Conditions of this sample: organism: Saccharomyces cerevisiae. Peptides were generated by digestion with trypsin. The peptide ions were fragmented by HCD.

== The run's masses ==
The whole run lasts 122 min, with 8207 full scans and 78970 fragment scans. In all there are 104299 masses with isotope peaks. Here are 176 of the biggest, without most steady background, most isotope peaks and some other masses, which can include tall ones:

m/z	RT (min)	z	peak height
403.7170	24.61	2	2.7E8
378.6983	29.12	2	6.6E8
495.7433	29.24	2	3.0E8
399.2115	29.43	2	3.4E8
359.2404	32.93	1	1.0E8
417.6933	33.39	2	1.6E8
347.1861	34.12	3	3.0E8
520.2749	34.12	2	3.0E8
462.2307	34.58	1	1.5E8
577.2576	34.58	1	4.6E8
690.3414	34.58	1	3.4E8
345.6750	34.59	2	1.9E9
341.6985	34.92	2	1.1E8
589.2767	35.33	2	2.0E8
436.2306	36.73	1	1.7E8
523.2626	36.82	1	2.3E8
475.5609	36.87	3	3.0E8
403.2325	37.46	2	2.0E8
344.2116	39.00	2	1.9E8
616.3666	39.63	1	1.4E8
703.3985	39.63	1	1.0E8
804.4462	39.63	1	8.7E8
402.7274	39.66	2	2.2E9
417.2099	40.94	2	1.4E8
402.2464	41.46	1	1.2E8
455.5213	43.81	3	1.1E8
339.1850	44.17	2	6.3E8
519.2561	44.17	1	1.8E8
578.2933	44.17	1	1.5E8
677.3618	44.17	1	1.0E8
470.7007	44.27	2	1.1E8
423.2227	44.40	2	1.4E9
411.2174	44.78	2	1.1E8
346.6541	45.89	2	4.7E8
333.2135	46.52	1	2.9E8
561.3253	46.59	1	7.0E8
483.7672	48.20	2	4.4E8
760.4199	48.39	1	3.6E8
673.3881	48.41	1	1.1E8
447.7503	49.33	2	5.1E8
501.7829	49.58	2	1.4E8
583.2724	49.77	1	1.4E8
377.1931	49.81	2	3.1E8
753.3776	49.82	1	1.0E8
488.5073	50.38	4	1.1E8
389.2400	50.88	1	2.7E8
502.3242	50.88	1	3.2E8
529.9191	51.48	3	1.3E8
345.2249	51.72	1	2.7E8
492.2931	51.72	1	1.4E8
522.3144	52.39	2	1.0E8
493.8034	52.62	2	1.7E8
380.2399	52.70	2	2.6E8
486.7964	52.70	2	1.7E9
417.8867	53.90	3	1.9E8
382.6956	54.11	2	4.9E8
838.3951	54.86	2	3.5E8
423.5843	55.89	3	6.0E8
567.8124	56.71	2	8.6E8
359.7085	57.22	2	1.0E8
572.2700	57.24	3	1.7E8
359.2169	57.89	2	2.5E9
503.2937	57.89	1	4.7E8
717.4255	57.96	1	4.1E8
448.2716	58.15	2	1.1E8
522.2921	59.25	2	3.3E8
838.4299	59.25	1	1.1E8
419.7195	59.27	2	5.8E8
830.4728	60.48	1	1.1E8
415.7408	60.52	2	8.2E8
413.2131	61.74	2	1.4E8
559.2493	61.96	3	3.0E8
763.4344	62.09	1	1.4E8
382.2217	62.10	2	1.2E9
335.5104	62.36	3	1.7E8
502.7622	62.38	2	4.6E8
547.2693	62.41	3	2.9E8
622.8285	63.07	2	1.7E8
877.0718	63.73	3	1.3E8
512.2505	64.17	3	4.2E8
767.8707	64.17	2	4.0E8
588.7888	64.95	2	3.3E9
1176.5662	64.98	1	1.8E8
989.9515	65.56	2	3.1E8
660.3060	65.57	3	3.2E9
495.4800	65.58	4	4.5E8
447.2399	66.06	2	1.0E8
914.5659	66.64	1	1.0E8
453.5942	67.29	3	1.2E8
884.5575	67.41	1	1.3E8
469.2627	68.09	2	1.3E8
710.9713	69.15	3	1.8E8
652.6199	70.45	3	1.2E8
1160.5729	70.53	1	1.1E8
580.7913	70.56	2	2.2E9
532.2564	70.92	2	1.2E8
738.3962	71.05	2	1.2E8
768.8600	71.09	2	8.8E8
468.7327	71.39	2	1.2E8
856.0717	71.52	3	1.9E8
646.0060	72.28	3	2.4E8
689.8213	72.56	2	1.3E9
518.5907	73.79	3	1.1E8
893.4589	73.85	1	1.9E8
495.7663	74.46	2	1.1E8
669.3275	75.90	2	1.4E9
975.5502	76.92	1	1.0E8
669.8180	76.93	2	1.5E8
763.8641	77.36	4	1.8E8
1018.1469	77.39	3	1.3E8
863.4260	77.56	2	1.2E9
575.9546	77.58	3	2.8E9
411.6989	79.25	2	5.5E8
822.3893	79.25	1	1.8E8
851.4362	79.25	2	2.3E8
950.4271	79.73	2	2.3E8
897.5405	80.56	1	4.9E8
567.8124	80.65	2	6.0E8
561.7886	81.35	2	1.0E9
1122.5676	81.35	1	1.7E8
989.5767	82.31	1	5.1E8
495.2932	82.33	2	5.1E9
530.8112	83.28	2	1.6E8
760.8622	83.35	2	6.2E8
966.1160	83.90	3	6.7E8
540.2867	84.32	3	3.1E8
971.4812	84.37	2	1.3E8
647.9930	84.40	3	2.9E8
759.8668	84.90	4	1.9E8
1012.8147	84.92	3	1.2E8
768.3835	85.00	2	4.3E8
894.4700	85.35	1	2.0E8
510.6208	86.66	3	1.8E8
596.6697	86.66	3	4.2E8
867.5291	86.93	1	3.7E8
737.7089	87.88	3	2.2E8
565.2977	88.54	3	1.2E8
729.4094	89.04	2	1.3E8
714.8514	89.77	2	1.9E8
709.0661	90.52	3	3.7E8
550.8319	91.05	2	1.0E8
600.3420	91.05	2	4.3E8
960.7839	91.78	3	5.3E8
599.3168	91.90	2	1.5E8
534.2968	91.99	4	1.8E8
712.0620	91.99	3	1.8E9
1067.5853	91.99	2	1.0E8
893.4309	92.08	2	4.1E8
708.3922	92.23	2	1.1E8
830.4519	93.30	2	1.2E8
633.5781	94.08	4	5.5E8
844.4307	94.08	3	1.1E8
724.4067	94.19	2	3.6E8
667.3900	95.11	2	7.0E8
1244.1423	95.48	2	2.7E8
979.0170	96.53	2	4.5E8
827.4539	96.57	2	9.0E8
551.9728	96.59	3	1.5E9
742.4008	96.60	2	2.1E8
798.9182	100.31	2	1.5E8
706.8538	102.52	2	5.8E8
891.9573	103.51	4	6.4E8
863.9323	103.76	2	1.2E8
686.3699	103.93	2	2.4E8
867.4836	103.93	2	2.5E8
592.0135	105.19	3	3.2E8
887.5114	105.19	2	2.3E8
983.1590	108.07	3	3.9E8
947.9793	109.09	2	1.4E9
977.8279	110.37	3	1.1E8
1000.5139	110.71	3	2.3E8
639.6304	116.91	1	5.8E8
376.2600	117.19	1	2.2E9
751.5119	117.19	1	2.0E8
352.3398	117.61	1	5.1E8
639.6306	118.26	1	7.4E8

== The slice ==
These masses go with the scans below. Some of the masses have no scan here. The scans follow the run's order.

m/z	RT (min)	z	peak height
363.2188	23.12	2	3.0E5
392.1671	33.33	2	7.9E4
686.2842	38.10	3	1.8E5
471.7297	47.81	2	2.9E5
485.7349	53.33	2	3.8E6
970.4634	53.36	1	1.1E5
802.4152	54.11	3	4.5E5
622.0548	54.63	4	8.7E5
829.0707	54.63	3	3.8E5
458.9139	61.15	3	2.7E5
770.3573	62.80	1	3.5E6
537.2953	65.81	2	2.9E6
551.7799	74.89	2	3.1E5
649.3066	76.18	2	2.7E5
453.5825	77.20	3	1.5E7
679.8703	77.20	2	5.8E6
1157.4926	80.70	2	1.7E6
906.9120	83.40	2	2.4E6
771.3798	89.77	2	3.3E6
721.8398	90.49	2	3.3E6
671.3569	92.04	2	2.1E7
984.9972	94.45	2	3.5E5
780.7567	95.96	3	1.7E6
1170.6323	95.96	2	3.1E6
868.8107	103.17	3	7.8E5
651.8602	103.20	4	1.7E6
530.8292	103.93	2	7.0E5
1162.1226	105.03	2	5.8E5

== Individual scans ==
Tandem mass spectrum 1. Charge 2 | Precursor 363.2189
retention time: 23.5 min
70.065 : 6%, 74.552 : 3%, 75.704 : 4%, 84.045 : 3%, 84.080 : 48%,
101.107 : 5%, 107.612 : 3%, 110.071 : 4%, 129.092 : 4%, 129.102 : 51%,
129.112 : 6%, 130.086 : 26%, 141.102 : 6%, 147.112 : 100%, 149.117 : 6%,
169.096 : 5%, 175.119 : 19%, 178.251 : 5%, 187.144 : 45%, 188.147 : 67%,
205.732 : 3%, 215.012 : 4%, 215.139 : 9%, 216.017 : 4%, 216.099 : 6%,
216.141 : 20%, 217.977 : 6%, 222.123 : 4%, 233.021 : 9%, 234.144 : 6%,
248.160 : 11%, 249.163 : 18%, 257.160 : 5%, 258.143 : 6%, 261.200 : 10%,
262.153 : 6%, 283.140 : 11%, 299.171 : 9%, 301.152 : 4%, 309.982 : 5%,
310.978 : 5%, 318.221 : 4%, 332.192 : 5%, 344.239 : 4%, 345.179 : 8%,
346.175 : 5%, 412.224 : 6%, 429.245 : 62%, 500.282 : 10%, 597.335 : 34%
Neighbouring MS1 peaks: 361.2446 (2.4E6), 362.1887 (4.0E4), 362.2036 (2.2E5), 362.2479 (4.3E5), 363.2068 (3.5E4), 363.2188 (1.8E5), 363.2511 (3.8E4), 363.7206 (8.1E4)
Assignment: KPAPGQK
Certainty: 0.99
Close rivals: none found
Labelled peaks:
70.065  imm(P)
84.045  imm(Q-NH3)
84.080  imm(K-NH3)
101.107  a1
129.102  y1-H2O
130.086  y1-NH3
147.112  y1
257.160  y2-H2O
258.143  y2-NH3
283.140  PGQ internal
299.171  y6²⁺
332.192  y3
429.245  y4
500.282  y5
597.335  y6

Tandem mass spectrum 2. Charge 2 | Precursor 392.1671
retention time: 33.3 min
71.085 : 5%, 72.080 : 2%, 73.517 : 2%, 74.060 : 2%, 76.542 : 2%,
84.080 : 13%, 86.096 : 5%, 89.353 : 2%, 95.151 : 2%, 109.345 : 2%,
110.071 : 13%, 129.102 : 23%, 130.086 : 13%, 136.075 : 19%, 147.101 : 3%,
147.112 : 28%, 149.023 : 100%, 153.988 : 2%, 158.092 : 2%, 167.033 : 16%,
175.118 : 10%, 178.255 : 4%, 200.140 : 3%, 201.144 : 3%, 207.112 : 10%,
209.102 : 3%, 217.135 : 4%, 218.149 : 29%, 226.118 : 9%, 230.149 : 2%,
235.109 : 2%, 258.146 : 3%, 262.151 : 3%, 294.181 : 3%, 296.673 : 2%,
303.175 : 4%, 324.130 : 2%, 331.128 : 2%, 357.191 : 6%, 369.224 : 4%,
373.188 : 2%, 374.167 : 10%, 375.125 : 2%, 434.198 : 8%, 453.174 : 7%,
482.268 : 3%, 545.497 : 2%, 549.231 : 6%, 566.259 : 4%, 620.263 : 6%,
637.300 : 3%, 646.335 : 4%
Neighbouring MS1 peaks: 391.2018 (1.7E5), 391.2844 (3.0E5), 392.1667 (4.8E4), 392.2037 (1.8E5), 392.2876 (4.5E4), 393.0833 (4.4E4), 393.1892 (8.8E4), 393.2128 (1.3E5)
Assignment: YADGSDR
Certainty: 0.90
Close rivals: none found
Labelled peaks:
136.075  imm(Y)
158.092  y1-NH3
175.118  y1
207.112  a2
235.109  b2
434.198  y4
549.231  y5
620.263  y6

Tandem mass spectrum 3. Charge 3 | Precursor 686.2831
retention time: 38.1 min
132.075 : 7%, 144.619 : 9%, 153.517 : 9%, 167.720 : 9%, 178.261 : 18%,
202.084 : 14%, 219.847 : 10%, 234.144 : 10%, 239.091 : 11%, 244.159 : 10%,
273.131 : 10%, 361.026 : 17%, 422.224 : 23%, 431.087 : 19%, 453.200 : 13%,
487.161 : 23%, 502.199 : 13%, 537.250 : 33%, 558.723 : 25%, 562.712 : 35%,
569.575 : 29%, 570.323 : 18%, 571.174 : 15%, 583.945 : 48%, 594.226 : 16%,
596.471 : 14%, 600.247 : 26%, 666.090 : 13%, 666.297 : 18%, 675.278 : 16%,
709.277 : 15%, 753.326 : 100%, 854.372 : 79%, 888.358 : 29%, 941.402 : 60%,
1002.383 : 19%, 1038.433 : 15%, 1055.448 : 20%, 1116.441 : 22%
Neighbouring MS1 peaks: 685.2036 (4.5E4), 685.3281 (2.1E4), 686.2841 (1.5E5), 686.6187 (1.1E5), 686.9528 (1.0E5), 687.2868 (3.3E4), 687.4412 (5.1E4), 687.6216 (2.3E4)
Assignment: DSM(ox)HISNSNNSTSEDTSSK
Certainty: 0.99
Close rivals: none found
Labelled peaks:
234.144  y2
422.224  y4
487.161  b4
537.250  y5
558.723  b10²⁺
600.247  b5
666.297  y6
753.326  y7
854.372  y8
888.358  b8
941.402  y9
1002.383  b9
1038.433  y10-NH3
1055.448  y10
1116.441  b10

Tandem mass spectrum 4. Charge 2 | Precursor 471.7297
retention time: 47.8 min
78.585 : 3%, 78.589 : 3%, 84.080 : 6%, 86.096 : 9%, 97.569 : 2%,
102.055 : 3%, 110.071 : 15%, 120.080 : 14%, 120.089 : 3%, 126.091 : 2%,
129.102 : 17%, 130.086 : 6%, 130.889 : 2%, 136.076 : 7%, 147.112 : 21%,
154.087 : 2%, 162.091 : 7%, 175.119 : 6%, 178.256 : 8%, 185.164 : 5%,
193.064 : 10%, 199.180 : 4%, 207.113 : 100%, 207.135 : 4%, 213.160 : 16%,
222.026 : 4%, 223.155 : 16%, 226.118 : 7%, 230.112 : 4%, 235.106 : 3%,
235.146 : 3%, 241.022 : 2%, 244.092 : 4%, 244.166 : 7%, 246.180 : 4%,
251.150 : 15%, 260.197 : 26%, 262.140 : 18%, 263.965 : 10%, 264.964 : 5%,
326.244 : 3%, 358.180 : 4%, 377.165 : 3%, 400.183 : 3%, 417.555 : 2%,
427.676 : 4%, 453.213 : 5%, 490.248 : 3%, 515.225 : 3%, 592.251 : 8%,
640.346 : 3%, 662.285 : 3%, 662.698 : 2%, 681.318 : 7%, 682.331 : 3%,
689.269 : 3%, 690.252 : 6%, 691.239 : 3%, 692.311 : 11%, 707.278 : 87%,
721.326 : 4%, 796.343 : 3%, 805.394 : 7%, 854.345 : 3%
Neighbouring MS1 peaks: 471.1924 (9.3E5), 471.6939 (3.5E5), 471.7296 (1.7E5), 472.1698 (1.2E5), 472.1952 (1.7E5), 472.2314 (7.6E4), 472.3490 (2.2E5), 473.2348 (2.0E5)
Assignment: HLSDLDDK
Certainty: 0.99
Close rivals: none found
Labelled peaks:
84.080  imm(K-NH3)
86.096  imm(L/I)
110.071  imm(H)
129.102  y1-H2O
130.086  y1-NH3
147.112  y1
223.155  a2
251.150  b2
262.140  y2
377.165  y3
453.213  b4
490.248  y4
681.318  b6
692.311  y6
796.343  b7
805.394  y7

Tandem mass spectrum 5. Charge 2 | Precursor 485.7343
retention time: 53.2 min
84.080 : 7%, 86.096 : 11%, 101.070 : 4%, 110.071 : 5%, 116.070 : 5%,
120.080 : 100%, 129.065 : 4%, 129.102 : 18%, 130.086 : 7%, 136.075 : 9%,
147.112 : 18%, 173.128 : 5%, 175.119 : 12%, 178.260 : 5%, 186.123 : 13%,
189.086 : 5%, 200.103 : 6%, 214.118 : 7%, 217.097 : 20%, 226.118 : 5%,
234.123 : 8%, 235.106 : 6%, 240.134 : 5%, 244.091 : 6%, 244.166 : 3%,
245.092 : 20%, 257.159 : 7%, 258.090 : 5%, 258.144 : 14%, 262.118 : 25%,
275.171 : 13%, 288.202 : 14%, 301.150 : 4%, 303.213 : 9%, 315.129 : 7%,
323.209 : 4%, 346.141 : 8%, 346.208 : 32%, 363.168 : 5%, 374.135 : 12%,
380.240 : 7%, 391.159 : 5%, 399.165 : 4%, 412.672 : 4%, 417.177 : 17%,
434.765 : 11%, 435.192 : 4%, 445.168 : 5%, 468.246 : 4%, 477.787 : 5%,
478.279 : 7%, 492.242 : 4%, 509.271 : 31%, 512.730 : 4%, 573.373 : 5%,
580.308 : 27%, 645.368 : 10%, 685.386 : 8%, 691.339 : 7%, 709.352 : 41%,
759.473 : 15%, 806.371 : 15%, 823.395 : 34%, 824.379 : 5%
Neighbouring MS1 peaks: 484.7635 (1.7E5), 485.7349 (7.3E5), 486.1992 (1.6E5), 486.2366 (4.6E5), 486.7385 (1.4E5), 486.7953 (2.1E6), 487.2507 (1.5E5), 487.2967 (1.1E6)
Assignment: FNEAYAQK
Certainty: 0.99
Close rivals: none found
Labelled peaks:
84.080  imm(K-NH3)
101.070  imm(Q)
120.080  imm(F)
129.102  y1-H2O
130.086  y1-NH3
136.075  imm(Y)
147.112  y1
200.103  AQ internal
234.123  a2
235.106  AY internal
244.091  NE internal
245.092  b2-NH3
257.159  y2-H2O
258.144  y2-NH3
262.118  b2
275.171  y2
315.129  NEA internal
346.208  y3
363.168  a3
374.135  b3-NH3
391.159  b3
445.168  b4-NH3
492.242  y4-NH3
509.271  y4
580.308  y5
691.339  y6-H2O
709.352  y6
806.371  y7-NH3
823.395  y7

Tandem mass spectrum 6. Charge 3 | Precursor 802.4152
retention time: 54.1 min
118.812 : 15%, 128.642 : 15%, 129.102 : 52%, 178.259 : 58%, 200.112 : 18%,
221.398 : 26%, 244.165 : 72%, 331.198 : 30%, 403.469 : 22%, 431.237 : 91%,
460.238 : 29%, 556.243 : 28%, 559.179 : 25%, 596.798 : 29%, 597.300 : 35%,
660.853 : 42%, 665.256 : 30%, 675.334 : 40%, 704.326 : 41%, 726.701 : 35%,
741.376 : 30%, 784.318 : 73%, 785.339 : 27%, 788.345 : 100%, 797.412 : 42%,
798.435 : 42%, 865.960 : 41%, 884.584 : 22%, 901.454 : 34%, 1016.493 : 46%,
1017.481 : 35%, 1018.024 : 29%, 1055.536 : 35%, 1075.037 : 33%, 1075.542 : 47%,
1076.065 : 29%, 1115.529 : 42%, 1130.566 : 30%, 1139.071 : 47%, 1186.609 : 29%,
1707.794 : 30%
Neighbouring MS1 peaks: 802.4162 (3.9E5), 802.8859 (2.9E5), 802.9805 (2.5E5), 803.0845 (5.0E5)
Assignment: KQDTTTPVVDKHEQPQIESPK
Certainty: 0.99
Close rivals: none found
Labelled peaks:
129.102  y1-H2O
244.165  y2
331.198  y3
460.238  y4
596.798  y10²⁺
597.300  y10²⁺ iso1
660.853  y11²⁺
675.334  b6
798.435  y7
865.960  y15²⁺
1055.536  y9
1075.037  y19²⁺
1075.542  y19²⁺ iso1
1130.566  y20-NH3²⁺
1139.071  y20²⁺

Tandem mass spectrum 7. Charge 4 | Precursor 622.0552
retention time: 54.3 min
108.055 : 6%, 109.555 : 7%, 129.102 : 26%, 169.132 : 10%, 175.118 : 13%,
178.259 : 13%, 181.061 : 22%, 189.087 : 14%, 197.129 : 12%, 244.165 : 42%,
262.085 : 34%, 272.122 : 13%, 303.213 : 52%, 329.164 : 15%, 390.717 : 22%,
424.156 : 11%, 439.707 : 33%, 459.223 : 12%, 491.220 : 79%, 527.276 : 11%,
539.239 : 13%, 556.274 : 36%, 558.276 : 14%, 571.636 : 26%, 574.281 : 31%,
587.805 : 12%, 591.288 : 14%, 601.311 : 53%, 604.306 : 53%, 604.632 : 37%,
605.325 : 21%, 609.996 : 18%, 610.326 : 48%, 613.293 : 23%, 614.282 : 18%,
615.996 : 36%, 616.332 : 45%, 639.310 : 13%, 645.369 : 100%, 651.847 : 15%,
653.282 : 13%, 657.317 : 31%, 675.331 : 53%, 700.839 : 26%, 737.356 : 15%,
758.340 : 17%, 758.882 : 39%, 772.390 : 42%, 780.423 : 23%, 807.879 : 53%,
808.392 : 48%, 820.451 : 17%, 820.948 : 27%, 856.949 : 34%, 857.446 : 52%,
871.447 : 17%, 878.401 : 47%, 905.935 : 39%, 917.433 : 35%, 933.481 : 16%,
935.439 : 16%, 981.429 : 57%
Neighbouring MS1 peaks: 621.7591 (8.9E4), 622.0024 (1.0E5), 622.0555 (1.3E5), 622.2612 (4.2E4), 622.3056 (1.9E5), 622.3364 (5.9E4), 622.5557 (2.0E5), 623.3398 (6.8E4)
Compared with scan 6, the neutral mass is about 79.97 Da heavier. The peaks in common include that scan's b6 and y2. Moved by the same mass, divided by the ion's charge: that scan's y7 to 878.401, y11²⁺ to 700.839, y15²⁺ to 905.935.
Assignment: KQDTTTPVVDKHEQPQIES(ph)PK
Certainty: 0.95
Close rivals: none found
Labelled peaks:
129.102  y1-H2O
244.165  y2
329.164  b6-H2O²⁺
390.717  y7-H3PO4²⁺
439.707  y7²⁺
556.274  b5-H2O
574.281  b5
587.805  y10-H3PO4²⁺
604.306  y15³⁺
651.847  y11-H3PO4²⁺
653.282  y5
657.317  b6-H2O
675.331  b6
700.839  y11²⁺
758.340  y12²⁺
758.882  y13-H3PO4²⁺
772.390  b7
780.423  y7-H3PO4
807.879  y13²⁺
856.949  y15-H3PO4²⁺
857.446  y15-H3PO4²⁺ iso1
871.447  b8
878.401  y7
905.935  y15²⁺

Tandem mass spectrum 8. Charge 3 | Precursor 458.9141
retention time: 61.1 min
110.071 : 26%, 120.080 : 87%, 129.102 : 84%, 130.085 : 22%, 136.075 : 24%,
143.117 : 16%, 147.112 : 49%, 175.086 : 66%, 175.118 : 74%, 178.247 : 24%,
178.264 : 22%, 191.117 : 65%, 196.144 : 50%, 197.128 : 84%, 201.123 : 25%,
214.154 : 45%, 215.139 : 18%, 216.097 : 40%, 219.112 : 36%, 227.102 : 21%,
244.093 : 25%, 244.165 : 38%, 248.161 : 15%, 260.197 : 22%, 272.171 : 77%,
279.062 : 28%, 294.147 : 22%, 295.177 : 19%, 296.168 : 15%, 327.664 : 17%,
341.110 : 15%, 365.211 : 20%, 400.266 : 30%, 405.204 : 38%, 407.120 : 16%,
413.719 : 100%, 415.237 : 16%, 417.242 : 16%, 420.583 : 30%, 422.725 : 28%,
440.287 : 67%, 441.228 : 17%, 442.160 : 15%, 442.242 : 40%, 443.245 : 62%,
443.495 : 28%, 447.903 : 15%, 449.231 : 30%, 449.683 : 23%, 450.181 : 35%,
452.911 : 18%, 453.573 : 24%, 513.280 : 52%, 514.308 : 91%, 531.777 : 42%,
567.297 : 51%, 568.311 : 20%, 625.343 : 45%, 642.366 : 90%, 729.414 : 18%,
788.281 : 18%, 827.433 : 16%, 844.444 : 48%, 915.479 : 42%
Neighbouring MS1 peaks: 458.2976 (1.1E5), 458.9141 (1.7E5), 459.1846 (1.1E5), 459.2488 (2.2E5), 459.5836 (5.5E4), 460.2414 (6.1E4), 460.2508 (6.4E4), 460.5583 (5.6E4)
Assignment: QIAFAW(ox)QNKPR
Certainty: 0.90
Close rivals: none found
Labelled peaks:
120.080  imm(F)
175.118  y1
214.154  a2
272.171  y2
295.177  b3-H2O
400.266  y3
422.725  y6²⁺
442.242  b4-H2O
452.911  prec-H2O³⁺
513.280  b5-H2O
514.308  y4
531.777  y8²⁺
567.297  y9²⁺
625.343  y5-NH3
642.366  y5
844.444  y6
915.479  y7

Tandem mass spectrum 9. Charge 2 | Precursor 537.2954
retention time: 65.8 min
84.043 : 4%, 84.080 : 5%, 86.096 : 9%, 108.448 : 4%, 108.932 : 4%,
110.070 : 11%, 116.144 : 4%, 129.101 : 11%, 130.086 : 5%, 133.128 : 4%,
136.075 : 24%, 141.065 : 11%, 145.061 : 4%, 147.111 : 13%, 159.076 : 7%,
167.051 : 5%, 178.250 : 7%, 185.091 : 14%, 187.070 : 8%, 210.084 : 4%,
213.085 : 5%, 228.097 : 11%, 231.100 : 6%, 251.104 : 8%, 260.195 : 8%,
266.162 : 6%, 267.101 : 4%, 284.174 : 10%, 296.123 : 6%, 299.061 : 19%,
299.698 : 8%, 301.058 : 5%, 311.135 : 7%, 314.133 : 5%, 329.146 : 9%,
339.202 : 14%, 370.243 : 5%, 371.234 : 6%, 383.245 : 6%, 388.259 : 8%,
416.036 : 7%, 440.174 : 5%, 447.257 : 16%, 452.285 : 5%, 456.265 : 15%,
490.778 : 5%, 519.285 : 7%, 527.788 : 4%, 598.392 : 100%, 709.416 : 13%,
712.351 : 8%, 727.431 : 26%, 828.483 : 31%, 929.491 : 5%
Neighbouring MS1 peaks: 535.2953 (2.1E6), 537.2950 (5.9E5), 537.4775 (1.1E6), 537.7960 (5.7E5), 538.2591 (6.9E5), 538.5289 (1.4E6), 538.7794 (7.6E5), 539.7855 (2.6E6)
Assignment: GSTTEPIQLK
Certainty: 0.99
Close rivals: none found
Labelled peaks:
84.043  imm(E-H2O)
84.080  imm(K-NH3)
86.096  imm(L/I)
129.101  y1-H2O
130.086  y1-NH3
145.061  b2
147.111  y1
228.097  b3-H2O
260.195  y2
299.698  y5²⁺
329.146  b4-H2O
339.202  PIQ internal
370.243  y3-H2O
371.234  y3-NH3
388.259  y3
452.285  PIQL internal
456.265  y8-H2O²⁺
598.392  y5
709.416  y6-H2O
727.431  y6
828.483  y7

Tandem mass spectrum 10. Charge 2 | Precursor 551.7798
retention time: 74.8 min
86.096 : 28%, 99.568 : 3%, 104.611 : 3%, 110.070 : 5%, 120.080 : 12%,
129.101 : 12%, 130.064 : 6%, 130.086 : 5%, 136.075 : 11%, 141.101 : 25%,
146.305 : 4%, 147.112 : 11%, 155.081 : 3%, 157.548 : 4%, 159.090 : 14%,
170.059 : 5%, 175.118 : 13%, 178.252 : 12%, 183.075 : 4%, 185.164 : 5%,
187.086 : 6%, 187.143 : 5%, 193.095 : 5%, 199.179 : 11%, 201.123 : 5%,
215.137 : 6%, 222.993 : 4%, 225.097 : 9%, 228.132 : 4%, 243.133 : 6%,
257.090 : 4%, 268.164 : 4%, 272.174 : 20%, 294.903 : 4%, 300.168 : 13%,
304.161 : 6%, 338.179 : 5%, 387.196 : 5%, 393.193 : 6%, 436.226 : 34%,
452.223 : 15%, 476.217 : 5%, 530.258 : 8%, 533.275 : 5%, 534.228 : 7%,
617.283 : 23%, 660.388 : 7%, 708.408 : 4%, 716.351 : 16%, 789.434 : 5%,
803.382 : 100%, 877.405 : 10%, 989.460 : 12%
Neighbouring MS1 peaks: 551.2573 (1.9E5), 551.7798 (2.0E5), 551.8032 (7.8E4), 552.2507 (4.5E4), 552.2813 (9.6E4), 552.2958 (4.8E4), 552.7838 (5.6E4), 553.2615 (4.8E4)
Assignment: IWSVSPEER
Certainty: 0.99
Close rivals: none found
Labelled peaks:
86.096  imm(L/I)
159.090  imm(W)
175.118  y1
272.174  a2
300.168  b2
304.161  y2
387.196  b3
393.193  y7-H2O²⁺
617.283  y5
716.351  y6
803.382  y7
989.460  y8

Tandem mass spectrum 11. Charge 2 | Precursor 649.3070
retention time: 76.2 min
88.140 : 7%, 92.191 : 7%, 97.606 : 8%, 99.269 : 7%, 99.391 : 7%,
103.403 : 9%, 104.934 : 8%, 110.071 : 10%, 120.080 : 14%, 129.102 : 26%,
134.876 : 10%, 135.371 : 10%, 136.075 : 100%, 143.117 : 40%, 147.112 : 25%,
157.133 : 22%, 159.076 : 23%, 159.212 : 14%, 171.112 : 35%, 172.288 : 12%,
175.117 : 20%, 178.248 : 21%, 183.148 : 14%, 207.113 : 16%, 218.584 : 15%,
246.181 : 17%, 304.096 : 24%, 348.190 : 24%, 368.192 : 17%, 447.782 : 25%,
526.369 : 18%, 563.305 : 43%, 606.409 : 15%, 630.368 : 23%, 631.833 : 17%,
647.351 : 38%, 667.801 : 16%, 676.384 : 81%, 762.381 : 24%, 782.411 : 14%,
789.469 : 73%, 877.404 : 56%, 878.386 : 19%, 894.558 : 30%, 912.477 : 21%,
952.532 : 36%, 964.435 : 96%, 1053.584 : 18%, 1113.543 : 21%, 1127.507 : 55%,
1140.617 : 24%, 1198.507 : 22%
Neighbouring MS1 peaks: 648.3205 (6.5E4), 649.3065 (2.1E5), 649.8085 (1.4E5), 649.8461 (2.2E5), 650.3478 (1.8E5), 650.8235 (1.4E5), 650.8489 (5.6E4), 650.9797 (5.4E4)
Assignment: VAYSN(deam)DWINSK
Certainty: 0.99
Close rivals: none found
Labelled peaks:
129.102  y1-H2O
136.075  imm(Y)
143.117  a2
147.112  y1
171.112  b2
348.190  y3
647.351  y5
762.381  y6
877.404  y7
964.435  y8
1127.507  y9

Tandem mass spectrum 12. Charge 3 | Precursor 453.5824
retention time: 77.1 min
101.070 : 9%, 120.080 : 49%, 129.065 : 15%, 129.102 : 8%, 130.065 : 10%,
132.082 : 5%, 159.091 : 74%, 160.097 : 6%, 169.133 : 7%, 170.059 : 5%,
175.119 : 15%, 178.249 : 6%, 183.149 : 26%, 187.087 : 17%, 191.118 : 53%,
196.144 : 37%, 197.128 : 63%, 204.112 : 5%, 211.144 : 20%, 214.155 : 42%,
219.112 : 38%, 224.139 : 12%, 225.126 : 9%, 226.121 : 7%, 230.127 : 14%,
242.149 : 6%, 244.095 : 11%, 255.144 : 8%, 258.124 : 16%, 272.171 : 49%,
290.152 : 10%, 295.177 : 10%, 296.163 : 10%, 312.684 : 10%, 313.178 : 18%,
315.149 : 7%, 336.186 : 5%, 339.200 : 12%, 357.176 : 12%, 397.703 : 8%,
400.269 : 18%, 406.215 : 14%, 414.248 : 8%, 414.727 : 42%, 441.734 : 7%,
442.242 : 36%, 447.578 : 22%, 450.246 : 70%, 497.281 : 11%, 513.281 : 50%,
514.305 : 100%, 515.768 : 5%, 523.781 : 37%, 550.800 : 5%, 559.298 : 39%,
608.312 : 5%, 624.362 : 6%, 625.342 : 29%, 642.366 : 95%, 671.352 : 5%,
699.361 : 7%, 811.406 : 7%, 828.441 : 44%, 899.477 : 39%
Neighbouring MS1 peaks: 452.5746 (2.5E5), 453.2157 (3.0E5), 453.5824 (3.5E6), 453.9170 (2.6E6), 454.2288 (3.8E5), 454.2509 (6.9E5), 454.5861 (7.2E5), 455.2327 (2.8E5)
Compared with scan 8, the neutral mass is about 16.00 Da lighter. Recurring here: that scan's y1, y2, y3, y4 and y5. Shifted by that mass, divided by the ion's charge: that scan's y6 to 828.441, y6²⁺ to 414.727, y7 to 899.477, y8²⁺ to 523.781, y9²⁺ to 559.298.
Assignment: QIAFAWQNKPR
Certainty: 0.99
Close rivals: none found
Labelled peaks:
101.070  a1
120.080  imm(F)
159.091  imm(W)
160.097  imm(W) iso1
175.119  y1
191.118  AF-CO internal
214.155  a2
219.112  AF internal
224.139  b2-H2O
225.126  b2-NH3
230.127  AW-CO internal
242.149  b2
255.144  y2-NH3
258.124  AW internal
272.171  y2
290.152  AFA internal
295.177  b3-H2O
296.163  b3-NH3
313.178  y5-NH3²⁺
400.269  y3
406.215  y6-NH3²⁺
414.727  y6²⁺
441.734  y7-NH3²⁺
442.242  b4-H2O
447.578  prec-H2O³⁺
450.246  y7²⁺
497.281  y4-NH3
513.281  b5-H2O
514.305  y4
523.781  y8²⁺
559.298  y9²⁺
625.342  y5-NH3
642.366  y5
699.361  b6-H2O
828.441  y6
899.477  y7

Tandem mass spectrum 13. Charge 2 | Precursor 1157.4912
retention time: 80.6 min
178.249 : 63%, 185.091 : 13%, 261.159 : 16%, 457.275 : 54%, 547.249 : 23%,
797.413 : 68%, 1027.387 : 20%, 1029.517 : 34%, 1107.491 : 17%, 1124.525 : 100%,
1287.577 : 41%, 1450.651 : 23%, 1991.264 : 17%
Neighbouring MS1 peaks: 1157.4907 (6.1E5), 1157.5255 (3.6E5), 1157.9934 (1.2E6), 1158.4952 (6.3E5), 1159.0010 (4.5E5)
Assignment: SDDPSSFQYYPDDPENPVNK
Certainty: 0.90
Close rivals: none found
Labelled peaks:
185.091  PS internal
261.159  y2
457.275  y4
547.249  PSSFQ internal
797.413  y7
1027.387  b9
1107.491  y10-NH3
1124.525  y10
1287.577  y11
1450.651  y12

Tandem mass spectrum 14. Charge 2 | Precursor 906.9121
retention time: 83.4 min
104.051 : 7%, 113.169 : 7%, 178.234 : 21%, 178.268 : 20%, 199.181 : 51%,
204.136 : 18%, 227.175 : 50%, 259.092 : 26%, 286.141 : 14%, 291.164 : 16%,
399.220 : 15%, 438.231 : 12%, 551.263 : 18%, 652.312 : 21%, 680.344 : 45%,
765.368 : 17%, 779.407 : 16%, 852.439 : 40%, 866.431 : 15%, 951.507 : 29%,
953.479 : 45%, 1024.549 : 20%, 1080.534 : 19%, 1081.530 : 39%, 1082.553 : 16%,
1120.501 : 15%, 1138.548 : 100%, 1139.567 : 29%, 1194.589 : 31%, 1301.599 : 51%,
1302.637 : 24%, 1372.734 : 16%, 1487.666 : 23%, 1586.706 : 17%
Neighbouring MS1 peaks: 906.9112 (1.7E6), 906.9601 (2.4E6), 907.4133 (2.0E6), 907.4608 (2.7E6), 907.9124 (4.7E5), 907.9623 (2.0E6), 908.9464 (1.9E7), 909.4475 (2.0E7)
Assignment: EEMTQNEVSITC[+71.0371]MVK
Certainty: 0.90
Close rivals: none found
Labelled peaks:
104.051  imm(M)
259.092  b2
551.263  y4
652.312  y5
852.439  y7
951.507  y8
1080.534  y9
1194.589  y10

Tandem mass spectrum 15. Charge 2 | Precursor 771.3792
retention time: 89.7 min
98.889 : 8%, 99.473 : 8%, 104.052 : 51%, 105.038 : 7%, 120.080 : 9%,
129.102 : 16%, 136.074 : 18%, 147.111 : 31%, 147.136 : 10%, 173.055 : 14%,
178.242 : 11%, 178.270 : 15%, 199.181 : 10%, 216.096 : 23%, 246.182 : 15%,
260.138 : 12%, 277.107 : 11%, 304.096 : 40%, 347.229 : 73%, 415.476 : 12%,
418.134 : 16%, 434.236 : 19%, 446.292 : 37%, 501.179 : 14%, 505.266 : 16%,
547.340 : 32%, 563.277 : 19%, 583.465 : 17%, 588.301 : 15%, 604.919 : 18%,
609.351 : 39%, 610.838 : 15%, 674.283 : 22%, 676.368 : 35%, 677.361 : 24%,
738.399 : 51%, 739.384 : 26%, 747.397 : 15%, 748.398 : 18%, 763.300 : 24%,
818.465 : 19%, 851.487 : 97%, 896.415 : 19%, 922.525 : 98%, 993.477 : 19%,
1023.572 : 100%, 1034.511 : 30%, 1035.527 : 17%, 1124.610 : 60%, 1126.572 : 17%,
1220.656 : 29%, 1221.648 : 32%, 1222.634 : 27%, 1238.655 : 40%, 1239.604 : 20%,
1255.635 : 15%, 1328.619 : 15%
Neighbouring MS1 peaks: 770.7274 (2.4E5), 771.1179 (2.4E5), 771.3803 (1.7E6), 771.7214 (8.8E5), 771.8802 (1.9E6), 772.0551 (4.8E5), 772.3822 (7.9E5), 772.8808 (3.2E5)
Assignment: DGMNTTALEYVTVK
Certainty: 0.99
Close rivals: none found
Labelled peaks:
104.052  imm(M)
129.102  y1-H2O
136.074  imm(Y)
147.111  y1
173.055  b2
216.096  NT internal
246.182  y2
304.096  b3
347.229  y3
418.134  b4
446.292  y4
501.179  b5-H2O
505.266  LEYV internal
609.351  y5
610.838  y11-H2O²⁺
738.399  y6
851.487  y7
922.525  y8
1023.572  y9
1124.610  y10
1220.656  y11-H2O
1221.648  y11-NH3
1238.655  y11

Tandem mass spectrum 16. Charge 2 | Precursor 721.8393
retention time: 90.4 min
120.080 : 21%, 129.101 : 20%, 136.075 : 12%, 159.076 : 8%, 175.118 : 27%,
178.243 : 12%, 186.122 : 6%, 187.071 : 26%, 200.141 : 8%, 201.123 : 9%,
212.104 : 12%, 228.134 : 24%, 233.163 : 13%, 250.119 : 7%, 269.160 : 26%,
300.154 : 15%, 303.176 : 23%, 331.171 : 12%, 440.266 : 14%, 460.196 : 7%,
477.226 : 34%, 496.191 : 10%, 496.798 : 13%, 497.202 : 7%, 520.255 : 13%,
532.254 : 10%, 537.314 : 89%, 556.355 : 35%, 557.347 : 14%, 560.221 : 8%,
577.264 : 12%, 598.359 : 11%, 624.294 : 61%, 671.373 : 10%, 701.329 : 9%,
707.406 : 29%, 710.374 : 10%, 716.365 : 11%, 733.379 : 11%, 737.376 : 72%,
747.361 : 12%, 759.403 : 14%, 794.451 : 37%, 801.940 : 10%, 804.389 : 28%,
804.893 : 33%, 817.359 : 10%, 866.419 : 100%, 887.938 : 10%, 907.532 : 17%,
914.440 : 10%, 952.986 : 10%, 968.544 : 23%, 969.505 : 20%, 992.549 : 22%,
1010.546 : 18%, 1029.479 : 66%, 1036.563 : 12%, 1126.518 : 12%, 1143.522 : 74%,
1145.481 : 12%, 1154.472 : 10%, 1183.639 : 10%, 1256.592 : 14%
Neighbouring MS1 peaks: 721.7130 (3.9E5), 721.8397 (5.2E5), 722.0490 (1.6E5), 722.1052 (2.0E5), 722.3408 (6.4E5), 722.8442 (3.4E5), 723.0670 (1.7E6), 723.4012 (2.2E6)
Assignment: GEINYELFC[+71.0371]GAR
Certainty: 0.90
Close rivals: none found
Labelled peaks:
120.080  imm(F)
136.075  imm(Y)
159.076  a2
175.118  y1
187.071  b2
228.134  IN internal
300.154  b3
303.176  y3
460.196  y4-NH3
477.226  y4
577.264  b5
624.294  y5
737.376  y6
866.419  y7
1029.479  y8
1143.522  y9
1256.592  y10

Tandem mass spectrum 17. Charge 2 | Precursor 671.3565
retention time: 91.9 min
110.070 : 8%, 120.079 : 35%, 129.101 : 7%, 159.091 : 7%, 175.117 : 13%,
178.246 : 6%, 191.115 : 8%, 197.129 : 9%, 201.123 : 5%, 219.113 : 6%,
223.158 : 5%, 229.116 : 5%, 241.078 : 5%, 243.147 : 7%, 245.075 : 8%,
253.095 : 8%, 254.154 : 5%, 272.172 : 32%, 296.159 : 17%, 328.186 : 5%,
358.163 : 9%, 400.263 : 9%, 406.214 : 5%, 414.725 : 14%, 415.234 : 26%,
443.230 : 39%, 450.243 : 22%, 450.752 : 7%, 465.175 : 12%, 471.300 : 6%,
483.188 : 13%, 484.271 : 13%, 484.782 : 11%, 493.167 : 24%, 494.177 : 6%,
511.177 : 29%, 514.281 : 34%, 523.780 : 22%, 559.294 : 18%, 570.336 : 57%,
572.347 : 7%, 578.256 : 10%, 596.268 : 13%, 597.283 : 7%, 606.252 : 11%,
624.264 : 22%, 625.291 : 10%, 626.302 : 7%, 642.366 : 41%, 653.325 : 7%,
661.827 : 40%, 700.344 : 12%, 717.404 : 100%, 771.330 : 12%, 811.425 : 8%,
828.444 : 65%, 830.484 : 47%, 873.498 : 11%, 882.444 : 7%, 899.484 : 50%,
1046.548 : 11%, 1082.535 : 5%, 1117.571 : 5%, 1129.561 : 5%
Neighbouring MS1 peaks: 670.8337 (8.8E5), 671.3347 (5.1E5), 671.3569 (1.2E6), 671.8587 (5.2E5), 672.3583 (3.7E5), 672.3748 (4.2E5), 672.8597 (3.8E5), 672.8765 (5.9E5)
Compared with scan 12, the neutral mass is about 17.03 Da lighter. The peaks in common include scan 12's y3, y5, y6, y6²⁺, y7, y7²⁺, y8²⁺ and y9²⁺.
Assignment: (pyro)-QIAFAWQNKPR
Certainty: 0.99
Close rivals: none found
Labelled peaks:
120.079  imm(F)
159.091  imm(W)
175.117  y1
191.115  AF-CO internal
197.129  a2
219.113  AF internal
272.172  y2
296.159  b3
400.263  y3
406.214  y6-NH3²⁺
414.725  y6²⁺
415.234  a4
443.230  b4
450.243  y7²⁺
523.780  y8²⁺
559.294  y9²⁺
642.366  y5
700.344  b6
811.425  y6-NH3
828.444  y6
882.444  y7-NH3
899.484  y7
1046.548  y8
1117.571  y9

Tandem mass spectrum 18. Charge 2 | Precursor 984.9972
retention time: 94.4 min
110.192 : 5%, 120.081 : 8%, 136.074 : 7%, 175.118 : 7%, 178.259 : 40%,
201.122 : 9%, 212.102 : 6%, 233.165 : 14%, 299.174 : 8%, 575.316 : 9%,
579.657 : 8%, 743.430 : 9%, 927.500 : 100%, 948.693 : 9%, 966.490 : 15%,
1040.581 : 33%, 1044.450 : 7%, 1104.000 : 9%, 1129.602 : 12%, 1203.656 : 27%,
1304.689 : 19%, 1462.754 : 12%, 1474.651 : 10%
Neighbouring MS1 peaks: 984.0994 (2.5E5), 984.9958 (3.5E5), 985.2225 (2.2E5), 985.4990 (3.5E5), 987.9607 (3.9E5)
Assignment: FLMDGTTYLPSNGGIVQR
Certainty: 0.90
Close rivals: none found
Labelled peaks:
120.081  imm(F)
136.074  imm(Y)
175.118  y1
233.165  a2
927.500  y9
1040.581  y10
1203.656  y11
1304.689  y12
1462.754  y14

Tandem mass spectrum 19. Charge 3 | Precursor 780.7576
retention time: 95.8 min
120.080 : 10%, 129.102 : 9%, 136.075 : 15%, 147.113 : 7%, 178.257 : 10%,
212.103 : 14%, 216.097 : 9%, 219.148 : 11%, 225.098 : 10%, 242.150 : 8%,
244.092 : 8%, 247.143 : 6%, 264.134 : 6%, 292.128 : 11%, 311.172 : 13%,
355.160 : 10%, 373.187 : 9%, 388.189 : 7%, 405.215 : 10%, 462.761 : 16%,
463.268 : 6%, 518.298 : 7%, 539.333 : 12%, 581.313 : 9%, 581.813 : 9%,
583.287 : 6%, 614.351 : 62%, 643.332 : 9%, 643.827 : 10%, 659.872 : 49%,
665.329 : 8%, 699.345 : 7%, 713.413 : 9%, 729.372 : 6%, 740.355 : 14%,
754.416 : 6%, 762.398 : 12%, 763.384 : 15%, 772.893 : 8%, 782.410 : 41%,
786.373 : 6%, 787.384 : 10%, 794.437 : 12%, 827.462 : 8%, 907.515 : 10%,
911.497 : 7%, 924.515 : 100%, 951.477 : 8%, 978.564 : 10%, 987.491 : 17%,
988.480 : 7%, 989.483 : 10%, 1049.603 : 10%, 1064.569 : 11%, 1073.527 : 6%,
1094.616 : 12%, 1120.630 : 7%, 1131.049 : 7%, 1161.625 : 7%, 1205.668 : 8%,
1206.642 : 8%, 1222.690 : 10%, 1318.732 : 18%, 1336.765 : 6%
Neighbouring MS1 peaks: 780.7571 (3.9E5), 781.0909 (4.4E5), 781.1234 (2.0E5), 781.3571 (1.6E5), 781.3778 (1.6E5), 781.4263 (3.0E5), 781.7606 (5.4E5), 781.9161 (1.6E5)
Assignment: QYLITQNGSIQGLPNVPQELK
Certainty: 0.99
Close rivals: none found
Labelled peaks:
129.102  y1-H2O
136.075  imm(Y)
147.113  y1
212.103  PN internal
242.150  IQ internal
264.134  a2
292.128  b2
311.172  PNV internal
355.160  PQE internal
388.189  b3-NH3
405.215  b3
462.761  y8²⁺
518.298  b4
614.351  y5
659.872  y12-NH3²⁺
665.329  PNVPQE internal
713.413  y6
827.462  y7
924.515  y8
987.491  b9-H2O
988.480  b9-NH3
1094.616  y10
1222.690  y11
1318.732  y12-NH3

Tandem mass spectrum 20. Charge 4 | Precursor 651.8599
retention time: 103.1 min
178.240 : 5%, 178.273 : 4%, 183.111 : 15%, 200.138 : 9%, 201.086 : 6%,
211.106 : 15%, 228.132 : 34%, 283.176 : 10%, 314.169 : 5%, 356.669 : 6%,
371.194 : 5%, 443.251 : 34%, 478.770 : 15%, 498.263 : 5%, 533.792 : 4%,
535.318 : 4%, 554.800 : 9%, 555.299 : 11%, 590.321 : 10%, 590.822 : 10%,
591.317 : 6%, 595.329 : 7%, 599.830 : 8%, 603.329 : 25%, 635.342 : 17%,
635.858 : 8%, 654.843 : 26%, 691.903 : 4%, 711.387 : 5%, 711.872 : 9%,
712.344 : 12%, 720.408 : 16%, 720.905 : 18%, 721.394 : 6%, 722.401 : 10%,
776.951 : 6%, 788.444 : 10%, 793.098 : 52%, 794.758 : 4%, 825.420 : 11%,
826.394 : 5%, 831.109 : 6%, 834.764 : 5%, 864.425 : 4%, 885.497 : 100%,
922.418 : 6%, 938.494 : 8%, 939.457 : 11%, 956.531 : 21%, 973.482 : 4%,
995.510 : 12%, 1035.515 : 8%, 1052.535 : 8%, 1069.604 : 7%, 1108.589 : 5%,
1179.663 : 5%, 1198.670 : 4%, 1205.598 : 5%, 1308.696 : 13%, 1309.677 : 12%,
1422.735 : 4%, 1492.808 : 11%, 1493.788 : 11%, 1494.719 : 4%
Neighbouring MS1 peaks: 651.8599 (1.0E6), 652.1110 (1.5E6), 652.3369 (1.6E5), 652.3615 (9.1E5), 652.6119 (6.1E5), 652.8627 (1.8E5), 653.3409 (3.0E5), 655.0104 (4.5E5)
Assignment: INPDDRIDILGLAELAPGKPVTMR
Certainty: 0.99
Close rivals: none found
Labelled peaks:
200.138  a2
201.086  AE internal
211.106  b2-NH3
228.132  b2
283.176  PGK internal
314.169  LAE internal
371.194  GLAE internal
443.251  y8²⁺
478.770  y9²⁺
535.318  y10²⁺
590.822  y11-H2O²⁺
591.317  y11-NH3²⁺
599.830  y11²⁺
603.329  y5
635.342  y12²⁺
691.903  y13²⁺
711.387  y14-H2O²⁺
720.408  y14²⁺
720.905  y14²⁺ iso1
722.401  y20³⁺
776.951  y15²⁺
788.444  y7
793.098  y22³⁺
831.109  y23³⁺
885.497  y8
922.418  b8-NH3
939.457  b8
956.531  y9
1035.515  b9-NH3
1052.535  b9
1069.604  y10
1198.670  y11
1205.598  b11-NH3

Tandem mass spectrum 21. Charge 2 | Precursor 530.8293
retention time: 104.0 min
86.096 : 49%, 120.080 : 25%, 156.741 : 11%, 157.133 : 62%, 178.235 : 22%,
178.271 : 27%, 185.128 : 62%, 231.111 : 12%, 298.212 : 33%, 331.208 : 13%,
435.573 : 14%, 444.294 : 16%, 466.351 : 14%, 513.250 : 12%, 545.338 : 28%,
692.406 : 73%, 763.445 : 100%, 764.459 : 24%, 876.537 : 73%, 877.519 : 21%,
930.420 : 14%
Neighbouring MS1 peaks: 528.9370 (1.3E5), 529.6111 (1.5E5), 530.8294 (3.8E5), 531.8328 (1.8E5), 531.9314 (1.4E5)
Assignment: AILAFLREK
Certainty: 0.99
Close rivals: none found
Labelled peaks:
86.096  imm(L/I)
120.080  imm(F)
157.133  a2
185.128  b2
298.212  b3
545.338  y4
692.406  y5
763.445  y6
876.537  y7

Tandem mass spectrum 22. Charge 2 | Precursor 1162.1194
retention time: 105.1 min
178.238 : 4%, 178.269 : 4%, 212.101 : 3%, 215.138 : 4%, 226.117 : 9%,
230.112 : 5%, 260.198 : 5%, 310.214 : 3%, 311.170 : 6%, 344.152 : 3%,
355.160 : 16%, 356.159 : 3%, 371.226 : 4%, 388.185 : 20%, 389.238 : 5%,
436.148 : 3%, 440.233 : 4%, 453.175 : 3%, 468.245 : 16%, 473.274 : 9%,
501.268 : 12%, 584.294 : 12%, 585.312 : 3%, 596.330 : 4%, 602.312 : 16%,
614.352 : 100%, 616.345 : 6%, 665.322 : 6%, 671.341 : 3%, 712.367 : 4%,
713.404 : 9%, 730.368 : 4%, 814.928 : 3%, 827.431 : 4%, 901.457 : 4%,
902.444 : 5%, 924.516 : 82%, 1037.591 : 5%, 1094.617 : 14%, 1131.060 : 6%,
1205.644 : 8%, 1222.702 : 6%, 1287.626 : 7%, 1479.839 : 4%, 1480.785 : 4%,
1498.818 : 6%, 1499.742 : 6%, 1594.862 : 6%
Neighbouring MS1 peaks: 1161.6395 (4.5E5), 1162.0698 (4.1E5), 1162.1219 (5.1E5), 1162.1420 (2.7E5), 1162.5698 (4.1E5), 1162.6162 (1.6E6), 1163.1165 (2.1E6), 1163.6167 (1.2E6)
Against scan 19, this peptide measures about 17.03 Da lighter. Recurring here: scan 19's y5, y8, y10 and y11. Moved by the same mass: that scan's b3 to 388.185, b4 to 501.268.
Assignment: (pyro)-QYLITQNGSIQGLPNVPQELK
Certainty: 0.99
Close rivals: none found
Labelled peaks:
212.101  PN internal
215.138  IT internal
226.117  PQ internal
230.112  TQ internal
260.198  y2
311.170  PNV internal
355.160  PQE internal
371.226  y3-H2O
388.185  b3
389.238  y3
468.245  PQEL internal
473.274  a4
501.268  b4
596.330  y5-H2O
602.312  b5
614.352  y5
665.322  PNVPQE internal
712.367  b6-H2O
730.368  b6
901.457  b8
924.516  y8
1037.591  y9
1094.617  y10
1205.644  y11-NH3
1222.702  y11
1479.839  y14

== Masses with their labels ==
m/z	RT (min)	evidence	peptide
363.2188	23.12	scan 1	KPAPGQK
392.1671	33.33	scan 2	YADGSDR
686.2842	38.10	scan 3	DSM(ox)HISNSNNSTSEDTSSK
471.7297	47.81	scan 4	HLSDLDDK
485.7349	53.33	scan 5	FNEAYAQK
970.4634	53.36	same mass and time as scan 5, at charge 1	FNEAYAQK
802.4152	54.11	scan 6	KQDTTTPVVDKHEQPQIESPK
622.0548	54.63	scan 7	KQDTTTPVVDKHEQPQIES(ph)PK
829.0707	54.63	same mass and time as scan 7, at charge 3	KQDTTTPVVDKHEQPQIES(ph)PK
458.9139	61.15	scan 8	QIAFAW(ox)QNKPR
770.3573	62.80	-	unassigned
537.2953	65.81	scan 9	GSTTEPIQLK
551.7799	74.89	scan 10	IWSVSPEER
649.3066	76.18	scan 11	VAYSN(deam)DWINSK
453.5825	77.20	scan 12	QIAFAWQNKPR
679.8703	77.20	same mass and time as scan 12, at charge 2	QIAFAWQNKPR
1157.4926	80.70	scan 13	SDDPSSFQYYPDDPENPVNK
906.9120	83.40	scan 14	EEMTQNEVSITC[+71.0371]MVK
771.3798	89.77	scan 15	DGMNTTALEYVTVK
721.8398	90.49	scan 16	GEINYELFC[+71.0371]GAR
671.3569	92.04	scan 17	(pyro)-QIAFAWQNKPR
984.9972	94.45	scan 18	FLMDGTTYLPSNGGIVQR
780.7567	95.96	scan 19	QYLITQNGSIQGLPNVPQELK
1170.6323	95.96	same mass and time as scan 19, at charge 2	QYLITQNGSIQGLPNVPQELK
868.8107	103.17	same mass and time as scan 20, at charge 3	INPDDRIDILGLAELAPGKPVTMR
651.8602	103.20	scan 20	INPDDRIDILGLAELAPGKPVTMR
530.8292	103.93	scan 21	AILAFLREK
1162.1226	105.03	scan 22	(pyro)-QYLITQNGSIQGLPNVPQELK